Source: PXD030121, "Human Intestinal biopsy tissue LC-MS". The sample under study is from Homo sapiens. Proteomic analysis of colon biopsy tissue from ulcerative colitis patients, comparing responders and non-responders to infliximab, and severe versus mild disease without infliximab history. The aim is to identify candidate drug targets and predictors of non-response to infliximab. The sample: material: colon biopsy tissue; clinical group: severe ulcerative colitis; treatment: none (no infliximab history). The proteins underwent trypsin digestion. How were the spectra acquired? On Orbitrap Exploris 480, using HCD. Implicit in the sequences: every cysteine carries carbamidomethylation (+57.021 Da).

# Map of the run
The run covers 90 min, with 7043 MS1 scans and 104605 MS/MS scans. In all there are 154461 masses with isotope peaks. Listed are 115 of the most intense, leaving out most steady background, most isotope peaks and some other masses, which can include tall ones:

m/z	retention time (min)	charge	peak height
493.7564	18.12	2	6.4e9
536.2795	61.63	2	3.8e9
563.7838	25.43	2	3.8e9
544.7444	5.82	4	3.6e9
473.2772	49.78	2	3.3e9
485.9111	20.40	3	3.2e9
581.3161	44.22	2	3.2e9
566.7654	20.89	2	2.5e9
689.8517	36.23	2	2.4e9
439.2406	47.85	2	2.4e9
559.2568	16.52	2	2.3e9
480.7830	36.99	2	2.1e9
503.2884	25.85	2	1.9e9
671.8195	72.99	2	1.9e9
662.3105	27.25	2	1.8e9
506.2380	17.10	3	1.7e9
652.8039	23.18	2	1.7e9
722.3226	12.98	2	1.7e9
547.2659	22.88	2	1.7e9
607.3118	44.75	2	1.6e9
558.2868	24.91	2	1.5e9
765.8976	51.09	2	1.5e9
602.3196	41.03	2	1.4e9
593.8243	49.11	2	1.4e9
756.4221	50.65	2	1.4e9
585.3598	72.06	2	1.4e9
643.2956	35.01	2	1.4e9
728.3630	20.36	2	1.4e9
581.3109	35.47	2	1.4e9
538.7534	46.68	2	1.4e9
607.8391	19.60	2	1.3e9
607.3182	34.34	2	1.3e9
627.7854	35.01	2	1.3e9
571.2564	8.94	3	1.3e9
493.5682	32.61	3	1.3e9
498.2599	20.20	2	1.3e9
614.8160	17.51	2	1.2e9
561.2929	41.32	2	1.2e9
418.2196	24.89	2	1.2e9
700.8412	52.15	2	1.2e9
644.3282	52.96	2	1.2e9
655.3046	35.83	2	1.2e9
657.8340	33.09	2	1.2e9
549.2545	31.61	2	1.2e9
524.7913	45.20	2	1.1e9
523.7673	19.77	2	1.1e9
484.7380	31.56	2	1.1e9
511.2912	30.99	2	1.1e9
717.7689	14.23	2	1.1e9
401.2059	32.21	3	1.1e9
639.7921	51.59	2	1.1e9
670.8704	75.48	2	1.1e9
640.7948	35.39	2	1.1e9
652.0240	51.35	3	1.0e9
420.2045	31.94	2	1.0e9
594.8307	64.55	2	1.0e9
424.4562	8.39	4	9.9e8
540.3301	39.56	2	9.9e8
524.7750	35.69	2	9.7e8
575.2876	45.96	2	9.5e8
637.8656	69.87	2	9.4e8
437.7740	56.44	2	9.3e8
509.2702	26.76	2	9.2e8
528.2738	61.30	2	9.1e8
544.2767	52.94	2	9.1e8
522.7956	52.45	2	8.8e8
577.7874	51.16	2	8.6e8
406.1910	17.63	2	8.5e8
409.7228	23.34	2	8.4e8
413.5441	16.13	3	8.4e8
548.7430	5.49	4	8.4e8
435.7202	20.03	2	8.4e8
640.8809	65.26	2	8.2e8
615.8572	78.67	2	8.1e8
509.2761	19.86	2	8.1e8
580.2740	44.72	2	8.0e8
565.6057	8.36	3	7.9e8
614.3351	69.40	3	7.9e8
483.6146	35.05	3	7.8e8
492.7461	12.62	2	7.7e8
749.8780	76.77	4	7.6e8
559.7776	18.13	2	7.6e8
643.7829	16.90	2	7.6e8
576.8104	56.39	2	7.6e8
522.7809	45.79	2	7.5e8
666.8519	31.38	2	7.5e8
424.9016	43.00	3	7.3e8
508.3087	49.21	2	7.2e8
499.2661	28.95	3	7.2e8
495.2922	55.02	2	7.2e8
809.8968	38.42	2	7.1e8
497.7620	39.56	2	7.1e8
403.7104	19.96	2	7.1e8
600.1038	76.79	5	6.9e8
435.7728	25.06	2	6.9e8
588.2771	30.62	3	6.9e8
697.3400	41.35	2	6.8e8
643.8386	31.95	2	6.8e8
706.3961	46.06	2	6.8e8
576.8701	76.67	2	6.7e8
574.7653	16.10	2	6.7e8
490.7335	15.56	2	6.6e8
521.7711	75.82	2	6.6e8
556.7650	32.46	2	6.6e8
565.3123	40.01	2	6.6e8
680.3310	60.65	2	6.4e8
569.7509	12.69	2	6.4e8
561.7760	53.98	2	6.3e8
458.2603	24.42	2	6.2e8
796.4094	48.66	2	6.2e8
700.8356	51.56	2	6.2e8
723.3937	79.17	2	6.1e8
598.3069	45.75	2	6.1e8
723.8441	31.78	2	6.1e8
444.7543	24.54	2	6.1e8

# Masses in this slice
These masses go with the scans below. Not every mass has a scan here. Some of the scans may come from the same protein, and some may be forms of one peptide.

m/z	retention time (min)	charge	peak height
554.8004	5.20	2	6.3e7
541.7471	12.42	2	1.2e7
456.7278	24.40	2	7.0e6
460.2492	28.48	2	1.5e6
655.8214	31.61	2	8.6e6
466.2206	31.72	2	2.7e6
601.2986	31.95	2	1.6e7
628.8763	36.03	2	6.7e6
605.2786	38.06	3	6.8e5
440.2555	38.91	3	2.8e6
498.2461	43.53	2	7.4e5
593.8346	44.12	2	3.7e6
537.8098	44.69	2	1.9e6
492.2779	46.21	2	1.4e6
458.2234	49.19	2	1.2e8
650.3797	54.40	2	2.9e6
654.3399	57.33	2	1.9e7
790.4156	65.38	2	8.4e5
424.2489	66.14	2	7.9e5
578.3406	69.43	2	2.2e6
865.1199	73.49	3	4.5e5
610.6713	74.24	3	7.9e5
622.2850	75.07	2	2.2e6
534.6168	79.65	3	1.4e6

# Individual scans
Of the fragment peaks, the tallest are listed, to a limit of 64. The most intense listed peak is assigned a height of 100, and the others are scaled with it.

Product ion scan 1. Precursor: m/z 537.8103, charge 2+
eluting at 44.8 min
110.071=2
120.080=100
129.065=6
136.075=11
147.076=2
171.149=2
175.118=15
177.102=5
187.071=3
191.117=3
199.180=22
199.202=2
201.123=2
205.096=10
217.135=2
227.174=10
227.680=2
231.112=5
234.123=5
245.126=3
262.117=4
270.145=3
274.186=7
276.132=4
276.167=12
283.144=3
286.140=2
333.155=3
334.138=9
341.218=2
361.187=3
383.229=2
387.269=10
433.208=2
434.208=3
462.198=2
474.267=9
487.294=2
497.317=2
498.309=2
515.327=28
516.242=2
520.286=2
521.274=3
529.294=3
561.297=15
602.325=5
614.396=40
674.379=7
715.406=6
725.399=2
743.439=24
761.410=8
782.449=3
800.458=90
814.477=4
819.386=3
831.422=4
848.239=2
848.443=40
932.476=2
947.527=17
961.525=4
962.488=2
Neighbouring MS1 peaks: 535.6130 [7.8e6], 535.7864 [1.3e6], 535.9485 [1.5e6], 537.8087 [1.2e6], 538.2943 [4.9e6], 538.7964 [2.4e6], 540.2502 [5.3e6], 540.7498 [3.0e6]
ID: LLSSLGIDTR, 0.99
Annotated peaks:
m/z 848.443: y8
m/z 199.180: a2
m/z 175.118: y1
m/z 561.297: y5
m/z 276.167: y2
m/z 227.174: b2
m/z 761.410: y7
m/z 674.379: y6
m/z 831.422: y8-NH3
m/z 961.525: y9
m/z 529.294: precursor-NH3(2+)
m/z 286.140: internal GID
m/z 383.229: b4-H2O

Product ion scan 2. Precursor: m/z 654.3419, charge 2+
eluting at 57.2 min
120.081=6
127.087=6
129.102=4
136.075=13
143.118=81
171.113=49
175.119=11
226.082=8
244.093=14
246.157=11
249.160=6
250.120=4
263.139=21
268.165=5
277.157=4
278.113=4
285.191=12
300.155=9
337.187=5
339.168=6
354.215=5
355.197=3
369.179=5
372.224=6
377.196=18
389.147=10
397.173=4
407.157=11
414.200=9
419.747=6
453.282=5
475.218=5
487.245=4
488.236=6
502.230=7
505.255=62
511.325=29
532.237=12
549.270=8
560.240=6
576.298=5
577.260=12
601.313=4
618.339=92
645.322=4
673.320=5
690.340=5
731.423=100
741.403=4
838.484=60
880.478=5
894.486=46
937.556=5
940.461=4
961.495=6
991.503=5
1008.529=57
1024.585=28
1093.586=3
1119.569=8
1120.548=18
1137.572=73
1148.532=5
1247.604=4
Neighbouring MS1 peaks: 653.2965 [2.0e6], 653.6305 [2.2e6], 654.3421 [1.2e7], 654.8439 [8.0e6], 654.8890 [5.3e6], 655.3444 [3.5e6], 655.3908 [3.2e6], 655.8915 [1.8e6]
ID: AVENYLIQMAR, 0.99
Annotated peaks:
m/z 731.423: y6
m/z 618.339: y5
m/z 143.118: a2
m/z 1137.572: y9
m/z 505.255: y4
m/z 1008.529: y8
m/z 171.113: b2
m/z 894.486: y7
m/z 377.196: y3
m/z 1120.548: y9-NH3
m/z 244.093: internal EN
m/z 136.075: immonium Y
m/z 577.260: b5
m/z 246.157: y2
m/z 407.157: internal ENY
m/z 175.119: y1
m/z 389.147: internal ENY-H2O
m/z 300.155: b3
m/z 414.200: b4
m/z 549.270: a5
m/z 226.082: internal EN-H2O
m/z 1119.569: y9-H2O
m/z 560.240: b5-NH3
m/z 249.160: internal YL-CO
m/z 690.340: b6
m/z 991.503: y8-NH3
m/z 673.320: b6-NH3
m/z 601.313: y5-NH3
m/z 278.113: internal NY
m/z 397.173: b4-NH3
m/z 487.245: y4-H2O
m/z 277.157: internal YL
m/z 250.120: internal NY-CO

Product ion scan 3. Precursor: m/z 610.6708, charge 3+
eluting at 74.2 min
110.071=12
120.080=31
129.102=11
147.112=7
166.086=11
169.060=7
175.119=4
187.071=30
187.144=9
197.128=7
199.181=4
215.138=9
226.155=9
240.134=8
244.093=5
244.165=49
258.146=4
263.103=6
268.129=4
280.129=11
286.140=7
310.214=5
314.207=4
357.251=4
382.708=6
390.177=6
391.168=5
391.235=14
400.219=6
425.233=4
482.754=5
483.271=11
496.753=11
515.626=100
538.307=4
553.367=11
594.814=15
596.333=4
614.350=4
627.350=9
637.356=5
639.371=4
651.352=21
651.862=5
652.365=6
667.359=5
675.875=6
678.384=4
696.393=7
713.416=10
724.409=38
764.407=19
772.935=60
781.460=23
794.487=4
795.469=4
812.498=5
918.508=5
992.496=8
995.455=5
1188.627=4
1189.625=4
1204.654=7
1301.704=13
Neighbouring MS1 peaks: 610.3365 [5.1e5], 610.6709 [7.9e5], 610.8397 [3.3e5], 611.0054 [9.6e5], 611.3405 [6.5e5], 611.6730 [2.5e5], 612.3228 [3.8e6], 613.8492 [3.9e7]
ID: EGVPPTALFHPMPVLPK, 0.99
Annotated peaks:
m/z 515.626: y14(3+)
m/z 772.935: y14(2+)
m/z 244.165: y2
m/z 724.409: y13(2+)
m/z 120.080: immonium F
m/z 187.071: b2
m/z 781.460: y7
m/z 391.235: y7(2+)
m/z 110.071: immonium H
m/z 129.102: y1-H2O
m/z 553.367: y5
m/z 627.350: internal PPTALF
m/z 226.155: y2-H2O
m/z 169.060: b2-H2O
m/z 197.128: internal VP
m/z 286.140: b3
m/z 147.112: y1
m/z 675.875: y12(2+)
m/z 667.359: y12-NH3(2+)
m/z 310.214: internal PVL
m/z 918.508: y8
m/z 268.129: b3-H2O
m/z 357.251: y3
m/z 258.146: a3
m/z 538.307: internal PMPVL

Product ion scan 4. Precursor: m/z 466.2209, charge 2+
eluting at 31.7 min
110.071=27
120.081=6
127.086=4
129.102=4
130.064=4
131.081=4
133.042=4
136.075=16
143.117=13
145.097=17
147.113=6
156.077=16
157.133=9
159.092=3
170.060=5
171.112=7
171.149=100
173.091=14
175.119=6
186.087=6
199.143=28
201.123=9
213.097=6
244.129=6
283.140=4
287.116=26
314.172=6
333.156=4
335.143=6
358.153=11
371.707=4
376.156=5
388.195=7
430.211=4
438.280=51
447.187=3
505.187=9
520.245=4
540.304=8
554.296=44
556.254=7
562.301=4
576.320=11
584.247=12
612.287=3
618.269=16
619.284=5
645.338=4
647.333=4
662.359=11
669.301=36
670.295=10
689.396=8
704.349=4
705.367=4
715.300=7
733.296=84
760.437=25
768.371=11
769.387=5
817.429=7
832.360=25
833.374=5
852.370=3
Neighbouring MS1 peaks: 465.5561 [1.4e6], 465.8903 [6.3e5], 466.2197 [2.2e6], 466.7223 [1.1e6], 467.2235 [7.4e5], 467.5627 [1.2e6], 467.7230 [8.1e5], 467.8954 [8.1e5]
ID: VVDLM(ox)AHM, 0.99
Annotated peaks:
m/z 171.149: a2
m/z 733.296: y6
m/z 669.301: y6-CH4SO
m/z 199.143: b2
m/z 110.071: immonium H
m/z 287.116: y2
m/z 832.360: y7
m/z 618.269: y5
m/z 358.153: y3
m/z 768.371: y7-CH4SO
m/z 505.187: y4
m/z 314.172: b3
m/z 447.187: internal DLM(ox)A

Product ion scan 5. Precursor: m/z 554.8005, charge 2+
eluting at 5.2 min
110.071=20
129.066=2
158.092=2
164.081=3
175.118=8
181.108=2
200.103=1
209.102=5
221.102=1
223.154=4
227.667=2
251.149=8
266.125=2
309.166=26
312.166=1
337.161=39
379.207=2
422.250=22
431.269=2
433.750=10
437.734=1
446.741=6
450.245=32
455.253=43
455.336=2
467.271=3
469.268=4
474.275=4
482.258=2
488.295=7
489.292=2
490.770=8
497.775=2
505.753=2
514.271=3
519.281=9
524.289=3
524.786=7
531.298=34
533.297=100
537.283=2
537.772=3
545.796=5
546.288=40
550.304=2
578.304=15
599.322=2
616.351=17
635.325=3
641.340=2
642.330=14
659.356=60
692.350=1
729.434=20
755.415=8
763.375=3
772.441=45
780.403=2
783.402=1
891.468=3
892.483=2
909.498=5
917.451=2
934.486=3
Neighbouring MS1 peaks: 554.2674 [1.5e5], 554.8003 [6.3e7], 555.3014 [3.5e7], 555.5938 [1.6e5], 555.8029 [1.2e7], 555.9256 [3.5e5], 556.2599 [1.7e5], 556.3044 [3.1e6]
ID: AGAHLQGGAK(carb)R, 0.90
Annotated peaks:
m/z 659.356: y6
m/z 772.441: y7
m/z 455.253: y8(2+)
m/z 546.288: precursor-NH3(2+)
m/z 337.161: b4
m/z 531.298: y5
m/z 450.245: b5
m/z 309.166: a4
m/z 422.250: a5
m/z 110.071: immonium H
m/z 578.304: b6
m/z 642.330: y6-NH3
m/z 519.281: y10(2+)
m/z 175.118: y1
m/z 490.770: y9(2+)
m/z 755.415: y7-NH3
m/z 251.149: internal HL
m/z 446.741: y8-NH3(2+)
m/z 545.796: precursor-H2O(2+)
m/z 209.102: internal AH
m/z 909.498: y8
m/z 223.154: internal HL-CO
m/z 474.275: y4
m/z 763.375: b9
m/z 514.271: y5-NH3
m/z 635.325: b7
m/z 934.486: b10
m/z 917.451: b10-NH3
m/z 550.304: a6
m/z 379.207: internal HLQ
m/z 129.066: b2
m/z 482.258: y9-NH3(2+)
m/z 181.108: internal AH-CO
m/z 266.125: internal GAH
m/z 158.092: y1-NH3
m/z 692.350: b8
m/z 200.103: b3

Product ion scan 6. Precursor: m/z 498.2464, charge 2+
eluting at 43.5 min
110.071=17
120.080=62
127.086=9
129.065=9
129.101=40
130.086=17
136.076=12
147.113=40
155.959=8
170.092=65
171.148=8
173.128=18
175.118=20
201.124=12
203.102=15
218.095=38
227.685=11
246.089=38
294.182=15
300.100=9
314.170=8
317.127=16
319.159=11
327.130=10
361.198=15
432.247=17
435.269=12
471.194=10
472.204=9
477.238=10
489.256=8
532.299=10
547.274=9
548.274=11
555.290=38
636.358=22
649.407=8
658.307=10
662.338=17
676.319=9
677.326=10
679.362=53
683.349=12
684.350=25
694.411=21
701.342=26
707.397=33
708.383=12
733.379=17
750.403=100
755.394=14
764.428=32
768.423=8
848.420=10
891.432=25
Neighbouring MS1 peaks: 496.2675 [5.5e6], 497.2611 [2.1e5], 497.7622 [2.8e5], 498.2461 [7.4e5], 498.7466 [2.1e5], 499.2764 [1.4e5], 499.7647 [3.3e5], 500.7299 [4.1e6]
ID: NMAFK(carb)WR, 0.90
Annotated peaks:
m/z 750.403: y5
m/z 120.080: immonium F
m/z 679.362: y4
m/z 246.089: b2
m/z 218.095: a2
m/z 175.118: y1
m/z 662.338: y4-NH3
m/z 733.379: y5-NH3
m/z 317.127: b3
m/z 361.198: y2
m/z 532.299: y3
m/z 300.100: b3-NH3

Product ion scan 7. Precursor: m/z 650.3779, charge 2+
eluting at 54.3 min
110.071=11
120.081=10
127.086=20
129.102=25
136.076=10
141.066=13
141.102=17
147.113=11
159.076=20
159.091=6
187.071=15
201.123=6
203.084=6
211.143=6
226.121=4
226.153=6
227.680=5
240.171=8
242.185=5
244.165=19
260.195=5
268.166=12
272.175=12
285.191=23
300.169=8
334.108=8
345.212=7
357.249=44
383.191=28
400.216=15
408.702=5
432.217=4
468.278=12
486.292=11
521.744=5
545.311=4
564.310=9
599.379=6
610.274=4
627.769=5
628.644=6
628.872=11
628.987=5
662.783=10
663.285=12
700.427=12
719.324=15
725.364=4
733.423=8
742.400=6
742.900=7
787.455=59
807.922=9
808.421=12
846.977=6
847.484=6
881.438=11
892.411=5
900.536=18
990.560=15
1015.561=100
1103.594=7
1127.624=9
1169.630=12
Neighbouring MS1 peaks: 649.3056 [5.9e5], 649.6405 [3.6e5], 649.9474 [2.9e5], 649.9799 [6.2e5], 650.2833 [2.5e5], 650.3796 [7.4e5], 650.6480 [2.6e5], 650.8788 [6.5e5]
ID: IK(carb)DLSTIEPLK, 0.45 / LK(carb)DISTLEPLK, 0.45
The sequence fits with Ile and with Leu.
Annotated peaks, taking the likeliest candidate:
m/z 1015.561: y9
m/z 787.455: y7
m/z 357.249: y3
m/z 383.191: b3-NH3
m/z 129.102: y1-H2O
m/z 285.191: b2
m/z 900.536: y8
m/z 400.216: b3
m/z 700.427: y6
m/z 1169.630: y10-NH3
m/z 468.278: y4-H2O
m/z 268.166: b2-NH3
m/z 147.113: y1
m/z 486.292: y4
m/z 599.379: y5
m/z 211.143: internal PL
m/z 201.123: internal LS
m/z 260.195: y2
m/z 242.185: y2-H2O

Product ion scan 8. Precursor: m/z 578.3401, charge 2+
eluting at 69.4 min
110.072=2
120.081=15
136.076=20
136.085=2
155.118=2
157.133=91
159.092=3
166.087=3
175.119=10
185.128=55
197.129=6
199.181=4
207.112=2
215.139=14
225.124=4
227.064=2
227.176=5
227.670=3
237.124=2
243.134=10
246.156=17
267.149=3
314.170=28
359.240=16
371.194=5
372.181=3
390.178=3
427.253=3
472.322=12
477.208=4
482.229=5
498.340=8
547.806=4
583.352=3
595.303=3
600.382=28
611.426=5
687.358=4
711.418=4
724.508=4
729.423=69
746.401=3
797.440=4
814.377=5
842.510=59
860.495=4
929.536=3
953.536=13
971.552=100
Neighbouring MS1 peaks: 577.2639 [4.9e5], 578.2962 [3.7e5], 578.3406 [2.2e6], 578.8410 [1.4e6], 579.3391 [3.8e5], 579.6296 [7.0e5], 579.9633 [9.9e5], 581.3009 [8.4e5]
ID: AIEIEQLLAR, 0.99
Annotated peaks:
m/z 971.552: y8
m/z 157.133: a2
m/z 729.423: y6
m/z 842.510: y7
m/z 185.128: b2
m/z 314.170: b3
m/z 600.382: y5
m/z 246.156: y2
m/z 359.240: y3
m/z 215.139: internal IE-CO
m/z 953.536: y8-H2O
m/z 472.322: y4
m/z 243.134: internal IE
m/z 175.119: y1
m/z 227.176: internal LL
m/z 371.194: internal IEQ
m/z 199.181: internal LL-CO
m/z 711.418: y6-H2O
m/z 225.124: internal IE-H2O
m/z 797.440: b7
m/z 583.352: y5-NH3
m/z 427.253: b4

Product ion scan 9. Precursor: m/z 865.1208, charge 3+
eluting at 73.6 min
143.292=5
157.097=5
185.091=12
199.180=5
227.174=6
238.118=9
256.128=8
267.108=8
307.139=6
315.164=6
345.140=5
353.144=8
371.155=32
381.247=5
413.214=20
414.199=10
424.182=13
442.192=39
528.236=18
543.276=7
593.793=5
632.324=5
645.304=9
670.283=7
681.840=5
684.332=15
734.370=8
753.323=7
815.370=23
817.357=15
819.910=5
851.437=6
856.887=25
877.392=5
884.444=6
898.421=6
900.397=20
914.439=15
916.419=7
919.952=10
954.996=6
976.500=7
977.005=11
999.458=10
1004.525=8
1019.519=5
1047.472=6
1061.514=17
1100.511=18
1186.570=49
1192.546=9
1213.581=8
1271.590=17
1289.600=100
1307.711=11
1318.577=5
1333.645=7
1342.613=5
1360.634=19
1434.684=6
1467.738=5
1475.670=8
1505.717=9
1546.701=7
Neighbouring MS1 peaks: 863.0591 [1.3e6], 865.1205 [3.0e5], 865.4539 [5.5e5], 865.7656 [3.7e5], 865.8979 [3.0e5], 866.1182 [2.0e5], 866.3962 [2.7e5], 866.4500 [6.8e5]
ID: VSGGLEVLAEK(carb)CPNLTHLNLSGNK, 0.40 / none of these, 0.60
Annotated peaks:
m/z 1307.711: y12
m/z 977.005: y17(2+) isotope
m/z 919.952: y16(2+)
m/z 734.370: y13(2+)
m/z 976.500: y17(2+)
m/z 543.276: b6
m/z 884.444: y15(2+)
m/z 819.910: y14(2+)
m/z 1467.738: y13
m/z 632.324: y6

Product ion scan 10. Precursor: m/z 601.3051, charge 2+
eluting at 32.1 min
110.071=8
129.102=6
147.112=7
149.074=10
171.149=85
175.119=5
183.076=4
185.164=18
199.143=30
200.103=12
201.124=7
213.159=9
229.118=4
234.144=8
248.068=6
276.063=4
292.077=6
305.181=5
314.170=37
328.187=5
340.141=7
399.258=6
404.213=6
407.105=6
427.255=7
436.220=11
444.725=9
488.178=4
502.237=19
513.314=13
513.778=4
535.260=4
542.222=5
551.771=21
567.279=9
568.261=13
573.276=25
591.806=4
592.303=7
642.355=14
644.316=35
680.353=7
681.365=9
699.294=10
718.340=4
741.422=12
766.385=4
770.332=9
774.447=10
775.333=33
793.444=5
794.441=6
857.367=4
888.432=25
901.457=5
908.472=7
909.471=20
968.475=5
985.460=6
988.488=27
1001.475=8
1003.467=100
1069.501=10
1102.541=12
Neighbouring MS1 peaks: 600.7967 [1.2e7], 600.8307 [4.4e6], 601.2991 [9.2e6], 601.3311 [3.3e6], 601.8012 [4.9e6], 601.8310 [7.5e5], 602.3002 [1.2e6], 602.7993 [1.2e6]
Against scan 4, the neutral mass is about 270.17 Da heavier. Shared peaks include scan 4's b2 and b3. Moved by the same mass: that scan's y5 to 888.432 (y8 here), y6 to 1003.467 (y9 here), y7 to 1102.541 (y10 here).
ID: VVDLMAHMASK, 0.99
Annotated peaks:
m/z 1003.467: y9
m/z 171.149: a2
m/z 314.170: b3
m/z 644.316: y6
m/z 199.143: b2
m/z 573.276: y5
m/z 888.432: y8
m/z 551.771: y10(2+)
m/z 502.237: y9(2+)
m/z 1102.541: y10
m/z 436.220: y4
m/z 444.725: y8(2+)
m/z 110.071: immonium H
m/z 234.144: y2
m/z 340.141: internal MAH
m/z 201.124: internal DL-CO
m/z 427.255: b4
m/z 592.303: precursor-H2O(2+)
m/z 147.112: y1
m/z 129.102: y1-H2O
m/z 985.460: y9-H2O
m/z 399.258: a4
m/z 328.187: internal VDL
m/z 305.181: y3
m/z 968.475: b9
m/z 766.385: b7
m/z 229.118: internal DL

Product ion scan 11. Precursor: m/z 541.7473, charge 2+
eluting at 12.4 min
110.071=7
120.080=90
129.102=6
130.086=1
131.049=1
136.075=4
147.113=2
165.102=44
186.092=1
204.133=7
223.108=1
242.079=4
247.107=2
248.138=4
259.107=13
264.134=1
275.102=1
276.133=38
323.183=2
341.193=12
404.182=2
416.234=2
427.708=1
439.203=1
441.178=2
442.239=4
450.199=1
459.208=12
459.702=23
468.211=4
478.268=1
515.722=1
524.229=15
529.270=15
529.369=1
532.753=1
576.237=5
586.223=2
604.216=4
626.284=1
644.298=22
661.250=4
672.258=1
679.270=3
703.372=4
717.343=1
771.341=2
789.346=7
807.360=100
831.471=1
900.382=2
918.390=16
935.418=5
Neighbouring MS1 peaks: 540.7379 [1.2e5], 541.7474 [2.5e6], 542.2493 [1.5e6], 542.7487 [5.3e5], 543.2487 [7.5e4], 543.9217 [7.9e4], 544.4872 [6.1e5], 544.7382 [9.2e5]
ID: FQYDSTHGK, 0.99
Annotated peaks:
m/z 807.360: y7
m/z 120.080: immonium F
m/z 276.133: b2
m/z 459.702: y8-NH3(2+)
m/z 644.298: y6
m/z 529.270: y5
m/z 259.107: b2-NH3
m/z 459.208: y8-H2O(2+)
m/z 341.193: y3
m/z 789.346: y7-H2O
m/z 204.133: y2
m/z 110.071: immonium H
m/z 129.102: y1-H2O
m/z 935.418: y8
m/z 468.211: y8(2+)
m/z 248.138: a2
m/z 136.075: immonium Y
m/z 442.239: y4
m/z 404.182: y7(2+)
m/z 323.183: y3-H2O
m/z 147.113: y1
m/z 626.284: y6-H2O
m/z 130.086: y1-NH3

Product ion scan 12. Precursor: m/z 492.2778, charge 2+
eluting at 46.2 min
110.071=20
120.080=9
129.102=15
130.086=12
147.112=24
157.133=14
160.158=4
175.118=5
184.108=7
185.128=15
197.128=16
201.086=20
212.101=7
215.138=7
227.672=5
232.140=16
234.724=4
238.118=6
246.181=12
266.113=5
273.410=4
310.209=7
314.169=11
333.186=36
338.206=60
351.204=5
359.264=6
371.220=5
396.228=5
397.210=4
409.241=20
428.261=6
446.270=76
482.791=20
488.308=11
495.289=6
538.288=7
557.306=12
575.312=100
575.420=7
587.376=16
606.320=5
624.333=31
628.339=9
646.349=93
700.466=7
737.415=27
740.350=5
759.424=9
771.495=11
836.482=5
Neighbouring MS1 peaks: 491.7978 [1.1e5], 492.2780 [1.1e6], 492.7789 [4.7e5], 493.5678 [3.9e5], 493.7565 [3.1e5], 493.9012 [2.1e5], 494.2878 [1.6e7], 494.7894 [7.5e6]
ID: (pyro)-EILAELTGR, 0.75 / none of these, 0.25
Annotated peaks:
m/z 575.312: y5
m/z 646.349: y6
m/z 446.270: y4
m/z 338.206: b3
m/z 333.186: y3
m/z 409.241: b4
m/z 201.086: internal AE
m/z 232.140: y2
m/z 197.128: a2
m/z 185.128: internal LA
m/z 157.133: internal LA-CO
m/z 557.306: y5-H2O
m/z 314.169: internal LAE
m/z 628.339: y6-H2O
m/z 215.138: internal LT
m/z 310.209: a3
m/z 538.288: b5
m/z 428.261: y4-H2O
m/z 175.118: y1

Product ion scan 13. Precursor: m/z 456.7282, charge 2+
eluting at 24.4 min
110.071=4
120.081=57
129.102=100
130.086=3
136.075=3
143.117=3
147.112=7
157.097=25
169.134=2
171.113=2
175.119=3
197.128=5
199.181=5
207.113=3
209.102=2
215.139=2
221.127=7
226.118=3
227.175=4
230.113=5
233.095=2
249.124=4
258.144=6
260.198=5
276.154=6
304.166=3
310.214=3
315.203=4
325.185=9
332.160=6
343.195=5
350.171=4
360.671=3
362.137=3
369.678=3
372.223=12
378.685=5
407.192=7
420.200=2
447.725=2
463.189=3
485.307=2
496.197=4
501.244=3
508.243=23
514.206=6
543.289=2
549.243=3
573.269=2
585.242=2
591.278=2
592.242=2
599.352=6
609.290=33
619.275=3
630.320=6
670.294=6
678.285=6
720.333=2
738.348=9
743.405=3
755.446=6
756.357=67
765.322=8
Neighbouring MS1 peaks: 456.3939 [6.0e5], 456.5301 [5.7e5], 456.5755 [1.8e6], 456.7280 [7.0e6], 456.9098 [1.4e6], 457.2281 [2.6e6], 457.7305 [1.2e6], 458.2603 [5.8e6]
ID: GVFTTMEK, 0.99
Annotated peaks:
m/z 129.102: a2
m/z 756.357: y6
m/z 120.081: immonium F
m/z 609.290: y5
m/z 157.097: b2
m/z 508.243: y4
m/z 738.348: y6-H2O
m/z 221.127: internal FT-CO
m/z 407.192: y3
m/z 147.112: y1
m/z 332.160: internal FTT-H2O
m/z 276.154: y2
m/z 258.144: y2-H2O
m/z 378.685: y6(2+)
m/z 249.124: internal FT
m/z 350.171: internal FTT
m/z 362.137: internal TME
m/z 304.166: b3
m/z 369.678: y6-H2O(2+)
m/z 130.086: y1-NH3
m/z 591.278: y5-H2O
m/z 233.095: internal TM
m/z 447.725: precursor-H2O(2+)

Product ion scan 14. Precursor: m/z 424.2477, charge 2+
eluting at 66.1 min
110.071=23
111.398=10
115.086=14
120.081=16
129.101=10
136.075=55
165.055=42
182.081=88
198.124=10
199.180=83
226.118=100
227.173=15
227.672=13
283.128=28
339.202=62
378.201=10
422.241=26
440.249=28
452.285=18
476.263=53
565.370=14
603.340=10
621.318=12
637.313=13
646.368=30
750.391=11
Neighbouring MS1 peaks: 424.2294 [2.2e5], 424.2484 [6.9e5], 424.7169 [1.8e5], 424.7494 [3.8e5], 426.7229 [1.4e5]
ID: LLPQLTY, 0.95
Annotated peaks:
m/z 226.118: internal PQ
m/z 182.081: y1
m/z 199.180: a2
m/z 339.202: internal LPQ
m/z 136.075: immonium Y
m/z 440.249: internal PQLT
m/z 283.128: y2
m/z 452.285: b4
m/z 227.173: b2
m/z 565.370: b5
m/z 621.318: y5
m/z 378.201: y3-H2O
m/z 198.124: internal PQ-CO

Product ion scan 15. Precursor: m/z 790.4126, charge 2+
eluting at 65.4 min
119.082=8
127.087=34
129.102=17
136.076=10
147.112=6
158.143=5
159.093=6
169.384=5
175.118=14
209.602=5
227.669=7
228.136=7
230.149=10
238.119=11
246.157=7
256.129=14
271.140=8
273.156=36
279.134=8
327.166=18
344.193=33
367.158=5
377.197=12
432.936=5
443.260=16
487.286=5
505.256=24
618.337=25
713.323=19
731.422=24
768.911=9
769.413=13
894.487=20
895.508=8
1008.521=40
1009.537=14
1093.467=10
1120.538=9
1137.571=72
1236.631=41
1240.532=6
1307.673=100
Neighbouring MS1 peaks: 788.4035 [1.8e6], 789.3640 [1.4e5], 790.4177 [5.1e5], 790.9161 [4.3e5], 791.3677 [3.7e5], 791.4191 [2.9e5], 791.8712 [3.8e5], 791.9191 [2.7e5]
Against scan 2, the neutral mass is about 272.14 Da heavier. Shared peaks include scan 2's y2, y3, y4, y5, y6, y7, y8 and y9. Moved by the same mass: that scan's b2 to 443.260 (b4 here).
ID: TK(carb)AVENYLIQMAR, 0.85 / none of these, 0.15
Annotated peaks:
m/z 1307.673: y11
m/z 1137.571: y9
m/z 1236.631: y10
m/z 1008.521: y8
m/z 273.156: b2
m/z 344.193: b3
m/z 618.337: y5
m/z 505.256: y4
m/z 731.422: y6
m/z 894.487: y7
m/z 327.166: b3-NH3
m/z 443.260: b4
m/z 175.118: y1
m/z 256.129: b2-NH3
m/z 377.197: y3
m/z 136.076: immonium Y
m/z 1120.538: y9-NH3
m/z 246.157: y2

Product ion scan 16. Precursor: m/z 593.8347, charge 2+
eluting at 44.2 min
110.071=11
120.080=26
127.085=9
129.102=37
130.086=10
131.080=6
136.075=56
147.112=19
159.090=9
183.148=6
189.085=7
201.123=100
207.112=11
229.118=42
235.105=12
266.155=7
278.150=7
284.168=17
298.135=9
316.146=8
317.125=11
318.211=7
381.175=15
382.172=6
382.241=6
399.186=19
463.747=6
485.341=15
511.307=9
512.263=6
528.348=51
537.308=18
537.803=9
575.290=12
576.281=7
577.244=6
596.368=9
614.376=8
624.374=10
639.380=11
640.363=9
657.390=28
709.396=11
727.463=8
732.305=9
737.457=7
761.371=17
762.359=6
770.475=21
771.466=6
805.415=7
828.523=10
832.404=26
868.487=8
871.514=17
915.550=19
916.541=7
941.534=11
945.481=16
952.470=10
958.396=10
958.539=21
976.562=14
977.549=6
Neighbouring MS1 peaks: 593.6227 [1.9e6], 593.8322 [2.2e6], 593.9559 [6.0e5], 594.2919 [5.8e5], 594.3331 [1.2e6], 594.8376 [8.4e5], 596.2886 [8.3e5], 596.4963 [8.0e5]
ID: DLSTIEPLK(carb)K, 0.45 / DISTLEPLK(carb)K, 0.45
The sequence fits with Ile and with Leu.
Annotated peaks, taking the likeliest candidate:
m/z 201.123: a2
m/z 528.348: y4
m/z 229.118: b2
m/z 129.102: y1-H2O
m/z 657.390: y5
m/z 770.475: y6
m/z 399.186: b4-H2O
m/z 147.112: y1
m/z 871.514: y7
m/z 639.380: y5-H2O
m/z 941.534: y8-NH3
m/z 130.086: y1-NH3
m/z 298.135: b3-H2O
m/z 640.363: y5-NH3
m/z 316.146: b3
m/z 189.085: internal ST
m/z 318.211: y2
m/z 382.241: internal PLK(carb)

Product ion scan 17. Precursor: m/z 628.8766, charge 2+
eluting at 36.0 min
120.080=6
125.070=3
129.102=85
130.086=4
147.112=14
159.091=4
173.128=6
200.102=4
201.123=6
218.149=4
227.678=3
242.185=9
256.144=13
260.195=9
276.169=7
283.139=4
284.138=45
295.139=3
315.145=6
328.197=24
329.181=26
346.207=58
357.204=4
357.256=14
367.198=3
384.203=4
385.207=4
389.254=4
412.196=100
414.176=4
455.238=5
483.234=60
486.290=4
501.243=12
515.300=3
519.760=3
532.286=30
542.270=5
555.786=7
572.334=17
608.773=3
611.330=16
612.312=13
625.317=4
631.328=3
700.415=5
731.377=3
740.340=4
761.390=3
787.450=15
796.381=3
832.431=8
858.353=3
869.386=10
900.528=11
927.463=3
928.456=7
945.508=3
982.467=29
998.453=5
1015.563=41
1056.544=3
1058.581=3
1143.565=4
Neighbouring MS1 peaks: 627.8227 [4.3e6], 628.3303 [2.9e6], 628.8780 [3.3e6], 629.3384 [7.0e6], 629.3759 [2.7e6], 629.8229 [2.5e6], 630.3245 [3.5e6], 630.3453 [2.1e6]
ID: IKDLSTIEPLK, 0.50 / LKDISTLEPLK, 0.50
The sequence fits with Ile and with Leu.
Annotated peaks, taking the likeliest candidate:
m/z 129.102: y1-H2O
m/z 1015.563: y9
m/z 572.334: y10(2+)
m/z 787.450: y7
m/z 147.112: y1
m/z 900.528: y8
m/z 260.195: y2
m/z 242.185: b2
m/z 700.415: y6
m/z 130.086: y1-NH3
m/z 486.290: y4

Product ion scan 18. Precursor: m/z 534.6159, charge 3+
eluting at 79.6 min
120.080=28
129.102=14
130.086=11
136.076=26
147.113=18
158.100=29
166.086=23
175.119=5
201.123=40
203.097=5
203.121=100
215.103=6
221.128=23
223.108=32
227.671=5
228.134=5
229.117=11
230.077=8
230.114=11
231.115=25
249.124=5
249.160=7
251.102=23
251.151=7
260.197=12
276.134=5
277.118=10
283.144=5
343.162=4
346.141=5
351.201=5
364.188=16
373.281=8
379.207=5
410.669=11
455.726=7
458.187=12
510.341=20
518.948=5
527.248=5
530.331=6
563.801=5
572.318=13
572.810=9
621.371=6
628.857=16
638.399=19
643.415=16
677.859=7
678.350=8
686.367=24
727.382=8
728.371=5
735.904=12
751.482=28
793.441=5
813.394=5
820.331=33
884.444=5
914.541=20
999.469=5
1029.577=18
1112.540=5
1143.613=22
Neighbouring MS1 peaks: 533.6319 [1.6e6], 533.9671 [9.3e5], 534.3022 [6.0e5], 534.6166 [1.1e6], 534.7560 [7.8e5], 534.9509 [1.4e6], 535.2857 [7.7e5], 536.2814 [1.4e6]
ID: MVDLNDYLQHILK, 0.99
Annotated peaks:
m/z 203.121: a2
m/z 201.123: internal DL-CO
m/z 751.482: y6
m/z 136.076: immonium Y
m/z 231.115: b2
m/z 686.367: y11(2+)
m/z 1143.613: y9
m/z 914.541: y7
m/z 510.341: y4
m/z 638.399: y5
m/z 1029.577: y8
m/z 147.113: y1
m/z 628.857: y10(2+)
m/z 129.102: y1-H2O
m/z 572.318: y9(2+)
m/z 260.197: y2
m/z 458.187: internal DLND
m/z 735.904: y12(2+)
m/z 229.117: internal DL
m/z 130.086: y1-NH3
m/z 373.281: y3
m/z 727.382: y12-NH3(2+)
m/z 230.077: internal ND
m/z 251.151: internal HI
m/z 677.859: y11-NH3(2+)
m/z 215.103: internal VD
m/z 621.371: y5-NH3
m/z 379.207: internal LQH
m/z 346.141: b3
m/z 563.801: y9-NH3(2+)
m/z 728.371: b12(2+)
m/z 228.134: internal LN
m/z 343.162: internal DLN

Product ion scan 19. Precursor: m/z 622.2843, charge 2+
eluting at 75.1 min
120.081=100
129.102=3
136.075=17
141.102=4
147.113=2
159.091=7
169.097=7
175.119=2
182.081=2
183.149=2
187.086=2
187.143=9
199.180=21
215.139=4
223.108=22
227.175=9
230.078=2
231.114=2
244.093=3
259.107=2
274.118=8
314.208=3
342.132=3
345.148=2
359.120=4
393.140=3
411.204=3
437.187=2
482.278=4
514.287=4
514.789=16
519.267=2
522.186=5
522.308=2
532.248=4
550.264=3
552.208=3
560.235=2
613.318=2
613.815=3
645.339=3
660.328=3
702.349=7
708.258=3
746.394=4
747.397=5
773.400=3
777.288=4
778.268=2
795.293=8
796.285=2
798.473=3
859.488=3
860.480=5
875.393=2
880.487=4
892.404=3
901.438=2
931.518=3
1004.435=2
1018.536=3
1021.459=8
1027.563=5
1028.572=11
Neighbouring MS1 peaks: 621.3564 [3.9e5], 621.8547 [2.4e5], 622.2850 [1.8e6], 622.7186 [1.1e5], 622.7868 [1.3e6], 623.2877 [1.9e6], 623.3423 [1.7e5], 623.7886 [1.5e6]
ID: LISWYDNEFG, 0.60 / none of these, 0.40
Annotated peaks:
m/z 120.081: immonium F
m/z 223.108: y2
m/z 199.180: a2
m/z 136.075: immonium Y
m/z 227.175: b2
m/z 274.118: internal SW
m/z 1021.459: b8
m/z 159.091: immonium W
m/z 522.186: internal YDNE
m/z 359.120: internal DNE
m/z 482.278: b4-H2O
m/z 314.208: b3
m/z 552.208: internal SWYD
m/z 244.093: internal NE
m/z 393.140: internal YDN
m/z 645.339: b5-H2O
m/z 550.264: internal ISWY
m/z 875.393: b7-NH3
m/z 1004.435: b8-NH3
m/z 230.078: internal DN

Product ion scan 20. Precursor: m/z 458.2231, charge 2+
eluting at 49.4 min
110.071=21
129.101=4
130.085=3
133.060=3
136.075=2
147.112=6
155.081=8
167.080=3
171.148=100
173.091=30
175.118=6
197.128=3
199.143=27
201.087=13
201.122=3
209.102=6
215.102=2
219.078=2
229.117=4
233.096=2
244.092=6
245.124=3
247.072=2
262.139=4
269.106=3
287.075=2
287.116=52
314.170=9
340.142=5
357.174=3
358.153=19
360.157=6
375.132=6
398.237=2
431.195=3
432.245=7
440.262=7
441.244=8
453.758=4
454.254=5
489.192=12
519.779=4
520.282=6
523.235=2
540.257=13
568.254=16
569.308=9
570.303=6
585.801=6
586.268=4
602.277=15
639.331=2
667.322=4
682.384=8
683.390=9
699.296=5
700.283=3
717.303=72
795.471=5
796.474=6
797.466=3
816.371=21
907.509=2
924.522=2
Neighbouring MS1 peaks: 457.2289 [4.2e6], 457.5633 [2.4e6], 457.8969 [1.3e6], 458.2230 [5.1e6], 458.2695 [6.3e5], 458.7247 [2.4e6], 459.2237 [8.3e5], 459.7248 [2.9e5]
Against scan 4, this peptide measures about 16.00 Da lighter. Shared peaks include that scan's b2, b3, y2 and y3. Shifted by that mass: scan 4's y4 to 489.192, y5 to 602.277, y6 to 717.303, y7 to 816.371.
ID: VVDLMAHM, 0.99
Annotated peaks:
m/z 171.148: a2
m/z 717.303: y6
m/z 287.116: y2
m/z 199.143: b2
m/z 816.371: y7
m/z 110.071: immonium H
m/z 358.153: y3
m/z 602.277: y5
m/z 489.192: y4
m/z 314.170: b3
m/z 209.102: internal AH
m/z 360.157: internal DLM
m/z 340.142: y3-H2O
m/z 699.296: y6-H2O
m/z 229.117: internal DL
m/z 269.106: y2-H2O
m/z 431.195: internal DLMA
m/z 201.122: internal DL-CO
m/z 215.102: internal VD

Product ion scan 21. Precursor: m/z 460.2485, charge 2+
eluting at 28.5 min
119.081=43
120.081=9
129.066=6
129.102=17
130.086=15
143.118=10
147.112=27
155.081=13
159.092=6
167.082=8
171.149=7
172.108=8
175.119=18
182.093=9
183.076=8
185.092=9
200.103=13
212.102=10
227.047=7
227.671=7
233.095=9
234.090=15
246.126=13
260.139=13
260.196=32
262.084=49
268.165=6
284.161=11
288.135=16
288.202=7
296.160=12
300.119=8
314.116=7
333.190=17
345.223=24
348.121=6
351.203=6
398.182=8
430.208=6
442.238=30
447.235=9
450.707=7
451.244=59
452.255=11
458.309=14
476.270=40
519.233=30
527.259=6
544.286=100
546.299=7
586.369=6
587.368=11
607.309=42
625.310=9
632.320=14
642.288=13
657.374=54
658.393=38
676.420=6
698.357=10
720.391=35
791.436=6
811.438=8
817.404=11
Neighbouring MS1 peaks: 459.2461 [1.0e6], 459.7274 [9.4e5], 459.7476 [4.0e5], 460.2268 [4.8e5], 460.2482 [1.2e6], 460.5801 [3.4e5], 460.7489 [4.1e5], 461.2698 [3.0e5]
ID: QALMSELK, 0.95
Annotated peaks:
m/z 451.244: precursor-H2O(2+)
m/z 607.309: y5
m/z 476.270: y4
m/z 720.391: y6
m/z 260.196: y2
m/z 147.112: y1
m/z 129.102: y1-H2O
m/z 130.086: y1-NH3
m/z 642.288: b6-H2O
m/z 200.103: b2
m/z 296.160: b3-NH3
m/z 182.093: b2-H2O
m/z 172.108: a2
m/z 183.076: b2-NH3
m/z 791.436: y7
m/z 348.121: internal MSE

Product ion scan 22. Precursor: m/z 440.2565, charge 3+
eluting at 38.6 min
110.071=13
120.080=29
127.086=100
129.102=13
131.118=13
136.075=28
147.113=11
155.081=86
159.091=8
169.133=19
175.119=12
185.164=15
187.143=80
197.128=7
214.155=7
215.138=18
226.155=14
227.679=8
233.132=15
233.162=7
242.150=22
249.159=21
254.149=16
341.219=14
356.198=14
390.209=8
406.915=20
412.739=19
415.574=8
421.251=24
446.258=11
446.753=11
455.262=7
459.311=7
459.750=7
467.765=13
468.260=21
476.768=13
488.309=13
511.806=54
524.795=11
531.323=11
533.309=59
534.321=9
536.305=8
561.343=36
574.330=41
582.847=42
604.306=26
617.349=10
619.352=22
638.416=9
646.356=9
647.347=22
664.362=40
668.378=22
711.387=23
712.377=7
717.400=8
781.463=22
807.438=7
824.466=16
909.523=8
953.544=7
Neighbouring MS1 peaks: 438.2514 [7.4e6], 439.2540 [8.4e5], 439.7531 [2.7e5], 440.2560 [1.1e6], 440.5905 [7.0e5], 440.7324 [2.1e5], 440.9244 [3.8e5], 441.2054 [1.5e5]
ID: GPVLQLHDLK(carb)R, 0.85 / none of these, 0.15
Annotated peaks:
m/z 127.086: a2
m/z 155.081: b2
m/z 533.309: y8(2+)
m/z 582.847: y9(2+)
m/z 574.330: y4
m/z 421.251: y10(3+)
m/z 711.387: y5
m/z 242.150: internal LQ
m/z 468.260: y7-NH3(2+)
m/z 169.133: internal PV-CO
m/z 412.739: y6(2+)
m/z 254.149: b3
m/z 824.466: y6
m/z 226.155: a3
m/z 341.219: internal VLQ
m/z 356.198: y5(2+)
m/z 467.765: y7-H2O(2+)
m/z 476.768: y7(2+)
m/z 110.071: immonium H
m/z 175.119: y1
m/z 524.795: y8-NH3(2+)
m/z 197.128: internal PV
m/z 807.438: y6-NH3
m/z 214.155: internal LQ-CO

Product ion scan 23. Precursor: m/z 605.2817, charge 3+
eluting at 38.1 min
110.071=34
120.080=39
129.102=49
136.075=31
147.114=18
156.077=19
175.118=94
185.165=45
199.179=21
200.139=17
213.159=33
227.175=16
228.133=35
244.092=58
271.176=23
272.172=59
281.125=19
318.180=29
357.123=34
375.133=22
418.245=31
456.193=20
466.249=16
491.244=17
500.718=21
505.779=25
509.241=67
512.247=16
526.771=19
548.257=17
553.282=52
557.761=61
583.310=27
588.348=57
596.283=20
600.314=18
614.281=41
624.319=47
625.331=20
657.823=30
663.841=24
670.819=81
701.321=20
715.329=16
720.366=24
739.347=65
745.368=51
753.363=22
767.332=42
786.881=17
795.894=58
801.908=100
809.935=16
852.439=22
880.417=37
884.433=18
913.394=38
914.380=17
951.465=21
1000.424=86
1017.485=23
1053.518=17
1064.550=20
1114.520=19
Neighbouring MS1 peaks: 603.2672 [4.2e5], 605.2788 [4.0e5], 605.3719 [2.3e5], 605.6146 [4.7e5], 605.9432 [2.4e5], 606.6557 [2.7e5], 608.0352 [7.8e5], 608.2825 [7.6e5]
ID: ENMVLNLSCEASGHPR, 0.99
Annotated peaks:
m/z 175.118: y1
m/z 1000.424: y9
m/z 670.819: y12(2+)
m/z 272.172: y2
m/z 244.092: b2
m/z 553.282: y5
m/z 624.319: y6
m/z 614.281: y11(2+)
m/z 913.394: y8
m/z 110.071: immonium H
m/z 357.123: b3-H2O
m/z 720.366: y13(2+)
m/z 753.363: y7
m/z 375.133: b3
m/z 500.718: y9(2+)
m/z 701.321: b6
m/z 456.193: b4-H2O
m/z 548.257: y10-H2O(2+)
m/z 466.249: y4

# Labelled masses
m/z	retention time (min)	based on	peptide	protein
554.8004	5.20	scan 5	AGAHLQGGAK(carb)R	GAPDH
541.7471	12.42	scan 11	FQYDSTHGK	GAPDH
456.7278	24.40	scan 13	GVFTTMEK	GAPDH
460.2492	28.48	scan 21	QALMSELK	PDGFRB (or a close relative)
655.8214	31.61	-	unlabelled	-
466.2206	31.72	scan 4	VVDLM(ox)AHM	GAPDH
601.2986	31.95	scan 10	VVDLMAHMASK	GAPDH
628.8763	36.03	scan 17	IKDLSTIEPLK (I or L uncertain)	ANP32A (or a close relative)
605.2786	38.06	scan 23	ENMVLNLSCEASGHPR	MCAM
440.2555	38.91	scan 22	GPVLQLHDLK(carb)R	MCAM
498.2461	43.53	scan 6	NMAFK(carb)WR	UQCRFS1 (or a close relative)
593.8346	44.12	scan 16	DLSTIEPLK(carb)K (I or L uncertain)	ANP32A (or a close relative)
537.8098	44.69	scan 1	LLSSLGIDTR	AFTPH
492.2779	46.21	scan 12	(pyro)-EILAELTGR (uncertain)	PDHA1, if the peptide is right
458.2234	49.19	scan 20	VVDLMAHM	GAPDH
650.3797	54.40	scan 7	IK(carb)DLSTIEPLK (I or L uncertain)	ANP32A (or a close relative)
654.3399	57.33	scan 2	AVENYLIQMAR	PDCD5
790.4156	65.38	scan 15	TK(carb)AVENYLIQMAR	PDCD5
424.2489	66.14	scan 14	LLPQLTY	ANP32A (or a close relative)
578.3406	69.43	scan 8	AIEIEQLLAR	GOSR1
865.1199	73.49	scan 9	VSGGLEVLAEK(carb)CPNLTHLNLSGNK (only a guess)	ANP32A, if the peptide is right
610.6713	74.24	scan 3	EGVPPTALFHPMPVLPK	CTDP1
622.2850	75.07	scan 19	LISWYDNEFG (uncertain)	GAPDH, if the peptide is right
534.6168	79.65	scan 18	MVDLNDYLQHILK	COPB1

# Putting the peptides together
- Scans 2 and 15: 2 peptides of Programmed cell death protein 5 (PDCD5, O14737). These scans cover residues 67-79 of its 125 residues.
- Scans 4, 5, 10, 11, 13 and 20: 5 peptides of Glyceraldehyde-3-phosphate dehydrogenase (GAPDH, P04406). These scans cover residues 47-55, 100-118 and 324-334 of its 335 residues. Scan 19 may belong here too.
- Scans 7, 14, 16 and 17: 3 peptides of Acidic leucine-rich nuclear phosphoprotein 32 family member A (ANP32A, P39687). These scans cover residues 100-111 and 138-144 of its 249 residues. Each could also come from a close relative. Scan 9 may belong here too.
- Scans 22 and 23: 2 peptides of Cell surface glycoprotein MUC18 (MCAM, P43121). These scans cover residues 389-399 and 444-459 of its 646 residues.